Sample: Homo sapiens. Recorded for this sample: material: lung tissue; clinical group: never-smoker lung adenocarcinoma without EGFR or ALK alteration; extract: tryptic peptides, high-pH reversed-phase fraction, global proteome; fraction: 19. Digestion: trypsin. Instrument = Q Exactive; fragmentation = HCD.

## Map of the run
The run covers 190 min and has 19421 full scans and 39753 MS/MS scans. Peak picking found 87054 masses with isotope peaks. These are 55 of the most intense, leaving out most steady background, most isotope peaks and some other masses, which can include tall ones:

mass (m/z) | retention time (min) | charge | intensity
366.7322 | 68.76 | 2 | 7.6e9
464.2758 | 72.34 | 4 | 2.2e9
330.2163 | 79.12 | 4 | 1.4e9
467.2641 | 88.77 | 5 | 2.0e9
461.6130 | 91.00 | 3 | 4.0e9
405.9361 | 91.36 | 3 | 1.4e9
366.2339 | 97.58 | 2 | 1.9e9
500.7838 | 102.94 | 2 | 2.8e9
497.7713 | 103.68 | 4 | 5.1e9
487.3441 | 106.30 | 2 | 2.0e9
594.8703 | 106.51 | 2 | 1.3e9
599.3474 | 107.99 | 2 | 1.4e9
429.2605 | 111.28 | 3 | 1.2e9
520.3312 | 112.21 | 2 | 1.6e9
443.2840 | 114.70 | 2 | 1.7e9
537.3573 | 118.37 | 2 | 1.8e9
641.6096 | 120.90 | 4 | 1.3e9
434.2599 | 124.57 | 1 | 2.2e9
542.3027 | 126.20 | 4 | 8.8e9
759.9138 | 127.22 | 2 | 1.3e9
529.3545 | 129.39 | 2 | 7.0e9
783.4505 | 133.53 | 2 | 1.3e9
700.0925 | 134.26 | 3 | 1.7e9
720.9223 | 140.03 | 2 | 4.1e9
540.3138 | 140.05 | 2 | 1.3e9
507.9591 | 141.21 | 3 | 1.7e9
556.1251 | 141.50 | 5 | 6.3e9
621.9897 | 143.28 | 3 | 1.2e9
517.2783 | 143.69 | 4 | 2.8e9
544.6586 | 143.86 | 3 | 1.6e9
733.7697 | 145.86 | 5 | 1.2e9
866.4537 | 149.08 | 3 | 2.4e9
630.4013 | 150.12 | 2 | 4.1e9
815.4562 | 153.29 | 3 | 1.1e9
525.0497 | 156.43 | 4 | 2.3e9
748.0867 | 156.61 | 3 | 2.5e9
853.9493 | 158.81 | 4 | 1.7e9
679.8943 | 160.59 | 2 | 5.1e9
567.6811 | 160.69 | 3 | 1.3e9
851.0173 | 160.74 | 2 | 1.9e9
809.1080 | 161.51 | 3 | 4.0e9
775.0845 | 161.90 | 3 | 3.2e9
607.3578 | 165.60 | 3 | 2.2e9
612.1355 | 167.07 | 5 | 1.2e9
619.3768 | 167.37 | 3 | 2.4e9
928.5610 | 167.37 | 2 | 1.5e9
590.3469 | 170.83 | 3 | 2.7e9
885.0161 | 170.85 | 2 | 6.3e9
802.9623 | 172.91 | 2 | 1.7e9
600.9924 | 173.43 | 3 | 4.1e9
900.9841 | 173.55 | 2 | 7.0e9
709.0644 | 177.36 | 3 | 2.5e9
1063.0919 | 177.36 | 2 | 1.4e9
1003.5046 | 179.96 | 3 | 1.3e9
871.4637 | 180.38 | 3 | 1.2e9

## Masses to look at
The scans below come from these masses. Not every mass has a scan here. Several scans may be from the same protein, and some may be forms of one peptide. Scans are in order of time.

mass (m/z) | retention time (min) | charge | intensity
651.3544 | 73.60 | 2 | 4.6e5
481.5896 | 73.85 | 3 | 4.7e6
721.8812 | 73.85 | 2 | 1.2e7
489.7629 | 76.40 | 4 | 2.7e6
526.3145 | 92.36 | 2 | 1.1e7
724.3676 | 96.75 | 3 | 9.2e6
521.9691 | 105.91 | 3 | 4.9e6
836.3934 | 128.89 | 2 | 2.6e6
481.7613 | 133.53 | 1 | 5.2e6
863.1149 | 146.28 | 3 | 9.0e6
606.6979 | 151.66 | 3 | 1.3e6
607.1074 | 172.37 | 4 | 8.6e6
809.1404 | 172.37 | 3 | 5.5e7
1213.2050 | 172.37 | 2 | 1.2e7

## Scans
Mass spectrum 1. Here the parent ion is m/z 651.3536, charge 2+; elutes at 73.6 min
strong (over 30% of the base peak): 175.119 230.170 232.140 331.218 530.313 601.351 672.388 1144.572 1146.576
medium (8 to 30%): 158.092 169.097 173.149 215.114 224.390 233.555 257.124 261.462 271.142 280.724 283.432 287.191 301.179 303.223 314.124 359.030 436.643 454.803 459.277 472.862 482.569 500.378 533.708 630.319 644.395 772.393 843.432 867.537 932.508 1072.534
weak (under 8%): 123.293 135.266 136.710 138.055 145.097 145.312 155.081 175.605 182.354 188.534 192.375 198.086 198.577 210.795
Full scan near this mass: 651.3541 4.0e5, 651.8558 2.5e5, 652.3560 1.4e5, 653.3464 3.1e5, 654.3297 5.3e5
Peak labels: 601.351 -> b4 | 672.388 -> b5 | 230.170 -> tag ion | 232.140 -> y2 | 530.313 -> b3 | 175.119 -> y1 | 331.218 -> b1 | 459.277 -> b2 | 215.114 -> y2-NH3 | 158.092 -> y1-NH3 | 630.319 -> y6 | 772.393 -> y8 | 843.432 -> y9 | 303.223 -> a1 | 644.395 -> a5 | 169.097 -> internal AP | 271.142 -> internal QAA
Interpretation: (+229.16)-TQAAAPATEGR
Confidence in the match: 0.99
Source protein: Rho GTPase-activating protein 6 (ARHGAP6, O43182)

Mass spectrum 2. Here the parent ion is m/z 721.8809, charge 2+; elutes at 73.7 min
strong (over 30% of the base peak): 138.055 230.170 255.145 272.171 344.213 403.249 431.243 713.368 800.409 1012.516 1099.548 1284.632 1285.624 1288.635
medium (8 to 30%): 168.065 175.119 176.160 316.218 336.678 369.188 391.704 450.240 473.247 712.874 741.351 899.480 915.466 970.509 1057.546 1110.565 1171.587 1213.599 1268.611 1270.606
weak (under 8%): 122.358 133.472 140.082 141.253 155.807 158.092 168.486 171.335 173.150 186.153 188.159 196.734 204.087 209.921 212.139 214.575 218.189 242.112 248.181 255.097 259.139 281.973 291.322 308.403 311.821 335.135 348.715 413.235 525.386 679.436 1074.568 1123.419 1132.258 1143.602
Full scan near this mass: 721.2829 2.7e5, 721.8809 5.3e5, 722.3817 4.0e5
Peak labels: 1012.516 -> y10 | 230.170 -> tag ion | 344.213 -> b1 | 255.145 -> y2-NH3 | 431.243 -> b2 | 1099.548 -> y11 | 272.171 -> y2 | 800.409 -> b6 | 403.249 -> a2 | 713.368 -> precursor-NH3(2+) | 1171.587 -> b10 | 712.874 -> precursor-H2O(2+) | 316.218 -> a1 | 175.119 -> y1 | 899.480 -> b7 | 1057.546 -> b9 | 970.509 -> b8 | 473.247 -> y4 | 915.466 -> y9 | 369.188 -> y3-NH3 | 158.092 -> y1-NH3 | 1143.602 -> a10 | 413.235 -> b2-H2O | 242.112 -> internal SPG
Interpretation: (+229.16)-NSPGSQVASNPR
Confidence in the match: 0.99
Source protein: 5'-3' exoribonuclease 2 (XRN2, Q9H0D6)

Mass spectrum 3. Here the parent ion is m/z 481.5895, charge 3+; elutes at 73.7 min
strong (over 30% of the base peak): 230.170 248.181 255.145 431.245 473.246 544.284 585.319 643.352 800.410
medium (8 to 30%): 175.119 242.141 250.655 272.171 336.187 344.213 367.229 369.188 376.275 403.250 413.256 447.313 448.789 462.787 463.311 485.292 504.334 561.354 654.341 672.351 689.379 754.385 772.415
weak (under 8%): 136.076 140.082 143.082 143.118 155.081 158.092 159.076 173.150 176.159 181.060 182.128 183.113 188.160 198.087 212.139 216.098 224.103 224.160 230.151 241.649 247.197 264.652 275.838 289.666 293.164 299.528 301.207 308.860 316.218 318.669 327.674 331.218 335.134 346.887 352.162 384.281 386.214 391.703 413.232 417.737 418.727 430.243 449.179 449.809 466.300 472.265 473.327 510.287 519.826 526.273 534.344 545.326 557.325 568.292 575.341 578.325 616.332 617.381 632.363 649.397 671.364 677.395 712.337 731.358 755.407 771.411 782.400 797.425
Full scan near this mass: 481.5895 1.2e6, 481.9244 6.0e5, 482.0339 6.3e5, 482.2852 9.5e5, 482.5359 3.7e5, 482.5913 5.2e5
Same neutral mass as scan 2, in a different charge state and at about the same time. Recurring here: scan 2's b1, b2, b6, y1, y2 and y4.
Peak labels: 544.284 -> y5 | 431.245 -> b2 | 585.319 -> b4 | 255.145 -> y2-NH3 | 643.352 -> y6 | 473.246 -> y4 | 230.170 -> tag ion | 800.410 -> b6 | 344.213 -> b1 | 672.351 -> b5 | 272.171 -> y2 | 654.341 -> b5-H2O | 403.250 -> a2 | 175.119 -> y1 | 772.415 -> a6 | 754.385 -> y7-NH3 | 369.188 -> y3-NH3 | 771.411 -> y7 | 557.325 -> a4 | 413.232 -> b2-H2O | 216.098 -> internal SQ | 158.092 -> y1-NH3 | 386.214 -> y3 | 526.273 -> y5-H2O | 316.218 -> a1 | 782.400 -> b6-H2O | 198.087 -> internal SQ-H2O | 510.287 -> b3-H2O | 159.076 -> internal AS | 155.081 -> internal PG | 568.292 -> b4-NH3
Interpretation: (+229.16)-NSPGSQVASNPR
Confidence in the match: 0.99
Source protein: 5'-3' exoribonuclease 2 (XRN2, Q9H0D6)

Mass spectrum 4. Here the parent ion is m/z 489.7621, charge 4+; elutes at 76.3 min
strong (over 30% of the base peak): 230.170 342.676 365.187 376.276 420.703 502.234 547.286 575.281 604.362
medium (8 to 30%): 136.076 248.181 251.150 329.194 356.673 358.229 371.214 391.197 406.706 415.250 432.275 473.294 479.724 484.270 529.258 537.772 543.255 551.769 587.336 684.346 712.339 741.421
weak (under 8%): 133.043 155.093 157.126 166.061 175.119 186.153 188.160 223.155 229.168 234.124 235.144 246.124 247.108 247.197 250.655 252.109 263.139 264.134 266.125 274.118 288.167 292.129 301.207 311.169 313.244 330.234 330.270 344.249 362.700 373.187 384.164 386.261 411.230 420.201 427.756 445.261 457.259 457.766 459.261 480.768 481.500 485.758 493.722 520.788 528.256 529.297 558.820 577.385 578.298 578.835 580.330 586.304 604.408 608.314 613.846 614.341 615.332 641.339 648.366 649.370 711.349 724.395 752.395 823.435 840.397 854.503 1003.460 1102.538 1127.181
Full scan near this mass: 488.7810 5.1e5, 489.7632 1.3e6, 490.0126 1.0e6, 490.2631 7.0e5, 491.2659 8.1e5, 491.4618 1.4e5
Peak labels: 420.703 -> b5(2+) | 230.170 -> tag ion | 575.281 -> b3 | 604.362 -> y3 | 502.234 -> b6(2+) | 547.286 -> a3 | 376.276 -> y1 | 551.769 -> b7(2+) | 712.339 -> b4 | 371.214 -> y4(2+) | 358.229 -> b1 | 587.336 -> y3-NH3 | 741.421 -> y4 | 356.673 -> b4(2+) | 415.250 -> b2 | 136.076 -> imm(Y) | 684.346 -> a4 | 473.294 -> y2-NH3 | 543.255 -> b7-NH3(2+) | 251.150 -> internal IH | 391.197 -> internal QYV | 362.700 -> y4-NH3(2+) | 235.144 -> internal YV-CO | 493.722 -> b6-NH3(2+) | 252.109 -> internal HN | 854.503 -> y5 | 292.129 -> internal QY | 840.397 -> b5 | 264.134 -> internal QY-CO | 263.139 -> internal YV | 724.395 -> y4-NH3 | 427.756 -> y5(2+) | 330.234 -> a1 | 266.125 -> internal HQ | 223.155 -> internal IH-CO | 1102.538 -> b7 | 558.820 -> y7(2+) | 528.256 -> internal HQYV | 614.341 -> y8-NH3(2+) | 133.043 -> imm(C(cam)) | 1003.460 -> b6 | 608.314 -> b8(2+)
Interpretation: (+229.16)-QGC(+57.02)HQYVIHNNK(+229.16)
Confidence in the match: 0.99
Source protein: Insulin receptor (INSR, P06213)

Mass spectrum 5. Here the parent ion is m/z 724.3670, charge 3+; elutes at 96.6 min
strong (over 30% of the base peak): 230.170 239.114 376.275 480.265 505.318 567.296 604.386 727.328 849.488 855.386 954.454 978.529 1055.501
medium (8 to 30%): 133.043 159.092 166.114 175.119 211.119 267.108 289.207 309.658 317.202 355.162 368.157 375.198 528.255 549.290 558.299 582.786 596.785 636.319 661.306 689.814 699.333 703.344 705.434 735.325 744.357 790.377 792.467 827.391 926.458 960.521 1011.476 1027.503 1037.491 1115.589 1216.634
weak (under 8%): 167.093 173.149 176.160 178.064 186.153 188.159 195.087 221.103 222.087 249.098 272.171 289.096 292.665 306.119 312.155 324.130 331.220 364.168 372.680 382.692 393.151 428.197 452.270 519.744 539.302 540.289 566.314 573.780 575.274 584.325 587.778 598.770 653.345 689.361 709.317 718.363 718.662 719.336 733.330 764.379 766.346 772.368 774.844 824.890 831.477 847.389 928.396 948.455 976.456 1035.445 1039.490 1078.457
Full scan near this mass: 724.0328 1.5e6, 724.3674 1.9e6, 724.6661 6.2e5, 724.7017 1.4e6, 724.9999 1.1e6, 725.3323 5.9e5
Peak labels: -
Interpretation: none found

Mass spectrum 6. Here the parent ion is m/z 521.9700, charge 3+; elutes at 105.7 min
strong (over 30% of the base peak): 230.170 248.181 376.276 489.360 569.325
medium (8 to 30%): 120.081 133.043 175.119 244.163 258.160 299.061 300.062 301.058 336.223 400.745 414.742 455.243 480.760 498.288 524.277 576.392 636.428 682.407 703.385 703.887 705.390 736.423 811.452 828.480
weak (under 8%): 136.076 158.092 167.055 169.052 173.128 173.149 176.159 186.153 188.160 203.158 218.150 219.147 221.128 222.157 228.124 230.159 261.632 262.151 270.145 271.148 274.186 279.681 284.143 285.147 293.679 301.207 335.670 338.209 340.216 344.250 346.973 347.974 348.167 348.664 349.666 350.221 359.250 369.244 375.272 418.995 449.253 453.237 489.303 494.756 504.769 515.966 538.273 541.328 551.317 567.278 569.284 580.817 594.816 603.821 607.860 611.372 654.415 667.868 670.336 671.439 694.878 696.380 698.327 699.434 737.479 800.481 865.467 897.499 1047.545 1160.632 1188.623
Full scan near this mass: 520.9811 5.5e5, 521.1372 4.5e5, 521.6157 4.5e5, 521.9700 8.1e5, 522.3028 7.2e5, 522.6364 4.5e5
Peak labels: 376.276 -> y1 | 489.360 -> y2 | 230.170 -> tag ion | 569.325 -> b3-NH3 | 576.392 -> y3 | 414.742 -> b5(2+) | 736.423 -> y4 | 682.407 -> b4-NH3 | 498.288 -> b2-NH3 | 811.452 -> b5-NH3 | 258.160 -> b2(2+) | 828.480 -> b5 | 133.043 -> imm(C(cam)) | 1160.632 -> a8 | 494.756 -> b6(2+) | 538.273 -> b7(2+) | 293.679 -> b3(2+) | 865.467 -> y5 | 699.434 -> b4 | 671.439 -> a4 | 800.481 -> a5 | 350.221 -> b4(2+) | 515.966 -> precursor-H2O(3+) | 580.817 -> y8-H2O(2+) | 359.250 -> y1-NH3 | 1188.623 -> b8 | 594.816 -> b8(2+)
Interpretation: (+229.16)-REALEC(+57.02)SLK(+229.16)
Confidence in the match: 0.99
Source protein: Endoplasmic reticulum transmembrane helix translocase (ATP13A1, Q9HD20)

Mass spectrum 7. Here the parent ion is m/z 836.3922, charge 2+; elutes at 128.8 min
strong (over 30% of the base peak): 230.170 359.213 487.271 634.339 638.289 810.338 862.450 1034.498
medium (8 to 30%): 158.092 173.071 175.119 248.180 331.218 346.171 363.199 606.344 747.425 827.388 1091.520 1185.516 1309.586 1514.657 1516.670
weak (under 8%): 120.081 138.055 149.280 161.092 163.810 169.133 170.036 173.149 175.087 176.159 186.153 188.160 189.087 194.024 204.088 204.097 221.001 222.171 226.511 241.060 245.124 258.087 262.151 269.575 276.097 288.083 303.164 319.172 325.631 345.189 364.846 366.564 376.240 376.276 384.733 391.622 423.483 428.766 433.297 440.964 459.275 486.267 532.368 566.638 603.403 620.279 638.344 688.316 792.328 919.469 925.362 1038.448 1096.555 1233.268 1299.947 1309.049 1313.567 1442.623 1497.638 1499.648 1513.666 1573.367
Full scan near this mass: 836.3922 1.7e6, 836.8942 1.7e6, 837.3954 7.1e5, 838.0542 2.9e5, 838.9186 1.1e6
Peak labels: 638.289 -> y5 | 810.338 -> y7 | 862.450 -> b5 | 230.170 -> tag ion | 359.213 -> b1 | 487.271 -> b2 | 1034.498 -> b7 | 634.339 -> b3 | 363.199 -> y3 | 331.218 -> a1 | 175.119 -> y1 | 747.425 -> b4 | 606.344 -> a3 | 1091.520 -> b8 | 158.092 -> y1-NH3 | 827.388 -> precursor-H2O(2+) | 346.171 -> y3-NH3 | 1185.516 -> y10 | 1309.586 -> b9 | 925.362 -> y8 | 1313.567 -> y11 | 1038.448 -> y9 | 620.279 -> y5-H2O | 245.124 -> y2-NH3 | 459.275 -> a2 | 276.097 -> internal GW(+31.99) | 792.328 -> y7-H2O | 262.151 -> y2 | 919.469 -> b6 | 120.081 -> imm(F) | 161.092 -> internal TS-CO | 345.189 -> y3-H2O | 288.083 -> internal DGD | 189.087 -> internal TS
Interpretation: (+229.16)-EQFLDGDGW(+31.99)TSR
Confidence in the match: 0.90
Source protein: Calreticulin (CALR, P27797)

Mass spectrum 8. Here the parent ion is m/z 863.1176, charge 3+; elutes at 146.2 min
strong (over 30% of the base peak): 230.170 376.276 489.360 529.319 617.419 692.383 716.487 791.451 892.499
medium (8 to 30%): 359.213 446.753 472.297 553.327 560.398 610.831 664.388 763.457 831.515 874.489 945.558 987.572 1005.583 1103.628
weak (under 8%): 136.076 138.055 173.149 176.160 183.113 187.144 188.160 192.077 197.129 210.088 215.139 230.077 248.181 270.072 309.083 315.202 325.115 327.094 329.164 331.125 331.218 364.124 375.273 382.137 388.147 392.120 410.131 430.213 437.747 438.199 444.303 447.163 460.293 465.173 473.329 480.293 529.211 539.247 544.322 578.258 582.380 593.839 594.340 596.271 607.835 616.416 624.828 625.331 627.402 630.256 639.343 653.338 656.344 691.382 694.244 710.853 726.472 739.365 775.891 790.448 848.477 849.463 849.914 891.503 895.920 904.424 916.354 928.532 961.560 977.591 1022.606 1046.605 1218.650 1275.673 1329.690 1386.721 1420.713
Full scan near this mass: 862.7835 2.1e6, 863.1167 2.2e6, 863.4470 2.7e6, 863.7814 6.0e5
Peak labels: 617.419 -> y4 | 692.383 -> b4 | 791.451 -> b5 | 376.276 -> y1 | 892.499 -> b6 | 489.360 -> y2 | 230.170 -> tag ion | 716.487 -> y5 | 529.319 -> b3 | 664.388 -> a4 | 874.489 -> b6-H2O | 560.398 -> y3 | 359.213 -> b1 | 831.515 -> y6 | 945.558 -> y7 | 1005.583 -> b7 | 472.297 -> b2 | 763.457 -> a5 | 987.572 -> b7-H2O | 1103.628 -> y9 | 136.076 -> imm(Y) | 331.218 -> a1 | 230.077 -> internal ND | 197.129 -> internal TL-H2O | 1218.650 -> y10 | 977.591 -> a7 | 187.144 -> internal TL-CO | 331.125 -> internal TND | 444.303 -> a2 | 1275.673 -> y11 | 928.532 -> y7-NH3 | 1046.605 -> y8 | 388.147 -> internal DGTN | 215.139 -> internal TL
Interpretation: (+229.16)-ELGYVTLM(+15.99)C(+57.02)GDGTNDVGALK(+229.16)
Confidence in the match: 0.90
Source protein: Endoplasmic reticulum transmembrane helix translocase (ATP13A1, Q9HD20)

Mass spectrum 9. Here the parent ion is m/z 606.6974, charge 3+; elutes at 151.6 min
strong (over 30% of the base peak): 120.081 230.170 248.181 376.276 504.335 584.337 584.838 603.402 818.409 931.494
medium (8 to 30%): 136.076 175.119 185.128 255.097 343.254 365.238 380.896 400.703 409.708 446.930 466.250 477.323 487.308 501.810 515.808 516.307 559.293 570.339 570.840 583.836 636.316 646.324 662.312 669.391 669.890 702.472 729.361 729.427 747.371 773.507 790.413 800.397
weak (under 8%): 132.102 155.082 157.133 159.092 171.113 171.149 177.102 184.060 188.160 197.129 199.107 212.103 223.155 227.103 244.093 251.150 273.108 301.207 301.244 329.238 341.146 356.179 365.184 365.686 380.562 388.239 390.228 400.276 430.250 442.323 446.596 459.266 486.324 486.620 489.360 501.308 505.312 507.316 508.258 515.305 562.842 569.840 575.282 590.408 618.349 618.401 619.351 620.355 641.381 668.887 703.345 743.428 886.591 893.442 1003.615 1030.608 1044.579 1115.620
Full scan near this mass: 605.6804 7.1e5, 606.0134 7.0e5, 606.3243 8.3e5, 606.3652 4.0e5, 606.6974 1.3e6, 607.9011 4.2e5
Peak labels: 818.409 -> b6 | 376.276 -> y1 | 230.170 -> tag ion | 504.335 -> y2 | 931.494 -> b7 | 603.402 -> y3 | 747.371 -> b5 | 729.361 -> b5-H2O | 702.472 -> y4 | 487.308 -> y2-NH3 | 773.507 -> y5 | 800.397 -> b6-H2O | 646.324 -> b4 | 559.293 -> b3 | 790.413 -> a6 | 430.250 -> b2 | 486.324 -> y2-H2O | 301.207 -> b1 | 1115.620 -> b9 | 1044.579 -> b8 | 886.591 -> y6
Interpretation: (+229.16)-AEESTAIIAVVQK(+229.16) via the M+1 peak
Confidence in the match: 0.99
Source protein: Rho GTPase-activating protein 6 (ARHGAP6, O43182)

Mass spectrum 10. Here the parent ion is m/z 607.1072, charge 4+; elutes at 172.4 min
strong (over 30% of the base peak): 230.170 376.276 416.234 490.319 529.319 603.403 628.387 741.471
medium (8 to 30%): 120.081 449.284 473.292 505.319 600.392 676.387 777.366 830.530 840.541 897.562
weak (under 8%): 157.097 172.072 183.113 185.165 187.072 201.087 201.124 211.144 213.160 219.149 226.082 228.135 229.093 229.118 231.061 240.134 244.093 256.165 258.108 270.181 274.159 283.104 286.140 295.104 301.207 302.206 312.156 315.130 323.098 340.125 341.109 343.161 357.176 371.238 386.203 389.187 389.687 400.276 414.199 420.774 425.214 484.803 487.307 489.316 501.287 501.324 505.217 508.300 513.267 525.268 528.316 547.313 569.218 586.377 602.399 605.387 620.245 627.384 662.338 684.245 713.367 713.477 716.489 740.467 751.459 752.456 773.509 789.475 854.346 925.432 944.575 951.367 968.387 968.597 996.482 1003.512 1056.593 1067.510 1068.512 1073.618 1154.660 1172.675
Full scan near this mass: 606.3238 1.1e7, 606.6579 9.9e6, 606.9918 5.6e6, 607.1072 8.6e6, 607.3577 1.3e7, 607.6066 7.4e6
Peak labels: 628.387 -> b4 | 741.471 -> b5 | 529.319 -> b3 | 490.319 -> y2 | 603.403 -> y3 | 376.276 -> y1 | 230.170 -> tag ion | 416.234 -> b2 | 840.541 -> b6 | 830.530 -> y6 | 897.562 -> b7 | 473.292 -> y2-NH3 | 600.392 -> a4 | 258.108 -> internal GAE | 157.097 -> internal VG | 944.575 -> y7 | 773.509 -> y5 | 1073.618 -> y8 | 187.072 -> internal EG | 229.118 -> internal DL | 228.135 -> internal IN | 315.130 -> internal GAEG | 1154.660 -> b10 | 229.093 -> internal NGG | 172.072 -> internal NG | 716.489 -> y4 | 301.207 -> b1 | 968.597 -> b8 | 201.087 -> internal AE | 226.082 -> internal EN-H2O | 201.124 -> internal DL-CO | 713.477 -> a5 | 501.324 -> a3 | 256.165 -> internal GVV | 286.140 -> internal EGV | 270.181 -> internal IVG | 1056.593 -> y8-NH3 | 185.165 -> internal LV-CO | 302.206 -> y3(2+) | 343.161 -> internal VEN | 586.377 -> y3-NH3 | 244.093 -> internal EN | 357.176 -> internal VGAE | 1172.675 -> y9 | 213.160 -> internal LV
Interpretation: (+229.16)-ADLVIVGAEGVVENGGIINK(+229.16)
Confidence in the match: 0.99
Source protein: Translation initiation factor eIF2B subunit alpha (EIF2B1, Q14232)
Another precursor seems to contribute: (+229.16)-AVM(+15.99)DDFAAFVEK(+229.16)/3 at m/z 606.32, with 400.276 -> b2 | 505.319 -> y2 | 547.313 -> b3 | 662.338 -> b4 | 751.459 -> y4 | 777.366 -> b5

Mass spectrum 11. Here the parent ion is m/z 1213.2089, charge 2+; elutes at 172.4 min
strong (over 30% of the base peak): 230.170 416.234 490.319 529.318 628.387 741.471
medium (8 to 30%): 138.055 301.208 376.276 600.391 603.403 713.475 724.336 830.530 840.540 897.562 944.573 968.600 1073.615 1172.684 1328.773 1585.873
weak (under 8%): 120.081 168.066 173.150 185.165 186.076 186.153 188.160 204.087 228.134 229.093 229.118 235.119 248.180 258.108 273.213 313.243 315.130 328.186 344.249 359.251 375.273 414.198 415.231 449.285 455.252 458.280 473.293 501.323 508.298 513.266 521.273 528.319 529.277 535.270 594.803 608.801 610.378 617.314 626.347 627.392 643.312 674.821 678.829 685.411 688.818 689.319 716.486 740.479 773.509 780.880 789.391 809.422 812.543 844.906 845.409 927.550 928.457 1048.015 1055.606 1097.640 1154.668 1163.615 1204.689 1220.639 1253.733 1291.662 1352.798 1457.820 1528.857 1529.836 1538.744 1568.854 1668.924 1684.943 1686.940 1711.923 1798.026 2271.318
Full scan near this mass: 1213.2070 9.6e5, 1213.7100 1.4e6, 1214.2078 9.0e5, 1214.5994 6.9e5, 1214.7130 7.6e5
Same neutral mass as scan 10, at another charge and at about the same time. Shared peaks include that scan's y2, y3, y4, y5, y6, y7, y8 and y9.
Peak labels: 628.387 -> b4 | 416.234 -> b2 | 529.318 -> b3 | 741.471 -> b5 | 230.170 -> tag ion | 490.319 -> y2 | 840.540 -> b6 | 603.403 -> y3 | 376.276 -> y1 | 830.530 -> y6 | 600.391 -> a4 | 944.573 -> y7 | 1585.873 -> y14 | 897.562 -> b7 | 1172.684 -> y9 | 301.208 -> b1 | 1328.773 -> y11 | 968.600 -> b8 | 713.475 -> a5 | 1073.615 -> y8 | 1154.668 -> b10 | 1684.943 -> y15 | 501.323 -> a3 | 1253.733 -> b11 | 773.509 -> y5 | 273.213 -> a1 | 473.293 -> y2-NH3 | 716.486 -> y4 | 1457.820 -> y12 | 1097.640 -> b9 | 1568.854 -> y14-NH3 | 1798.026 -> y16 | 1528.857 -> y13 | 1352.798 -> b12 | 229.118 -> internal DL | 1204.689 -> precursor-NH3(2+) | 812.543 -> a6 | 1055.606 -> y8-H2O | 228.134 -> internal IN | 315.130 -> internal GAEG | 328.186 -> internal DLV | 229.093 -> internal NGG | 927.550 -> y7-NH3 | 610.378 -> b4-H2O | 359.251 -> y1-NH3 | 258.108 -> internal GAE
Interpretation: (+229.16)-ADLVIVGAEGVVENGGIINK(+229.16)
Confidence in the match: 0.99
Source protein: Translation initiation factor eIF2B subunit alpha (EIF2B1, Q14232)

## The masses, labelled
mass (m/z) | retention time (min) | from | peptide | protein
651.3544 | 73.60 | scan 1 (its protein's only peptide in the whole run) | (+229.16)-TQAAAPATEGR | ARHGAP6 (rests on one peptide)
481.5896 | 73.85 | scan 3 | (+229.16)-NSPGSQVASNPR | XRN2
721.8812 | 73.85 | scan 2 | (+229.16)-NSPGSQVASNPR | XRN2
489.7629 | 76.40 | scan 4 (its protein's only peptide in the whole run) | (+229.16)-QGC(+57.02)HQYVIHNNK(+229.16) | INSR (rests on one peptide)
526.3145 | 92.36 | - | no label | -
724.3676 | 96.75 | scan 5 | no label | -
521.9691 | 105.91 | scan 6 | (+229.16)-REALEC(+57.02)SLK(+229.16) | ATP13A1
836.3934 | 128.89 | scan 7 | (+229.16)-EQFLDGDGW(+31.99)TSR | CALR
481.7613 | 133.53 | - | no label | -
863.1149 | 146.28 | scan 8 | (+229.16)-ELGYVTLM(+15.99)C(+57.02)GDGTNDVGALK(+229.16) | ATP13A1
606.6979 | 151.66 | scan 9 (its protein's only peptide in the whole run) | (+229.16)-AEESTAIIAVVQK(+229.16) via the M+1 peak | ARHGAP6 (rests on one peptide)
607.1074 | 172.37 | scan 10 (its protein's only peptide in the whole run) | (+229.16)-ADLVIVGAEGVVENGGIINK(+229.16) | EIF2B1 (rests on one peptide)
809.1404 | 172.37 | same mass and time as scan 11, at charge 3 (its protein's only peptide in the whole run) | (+229.16)-ADLVIVGAEGVVENGGIINK(+229.16) | EIF2B1 (rests on one peptide)
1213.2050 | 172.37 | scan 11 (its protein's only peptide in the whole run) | (+229.16)-ADLVIVGAEGVVENGGIINK(+229.16) | EIF2B1 (rests on one peptide)

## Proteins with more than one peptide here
- Scans 1 and 9: 2 peptides of Rho GTPase-activating protein 6 (ARHGAP6, O43182). These scans cover residues 581-593 and 800-810 of its 974 residues.
- Scans 6 and 8: 2 peptides of Endoplasmic reticulum transmembrane helix translocase (ATP13A1, Q9HD20). These scans cover residues 706-714 and 854-873 of its 1204 residues.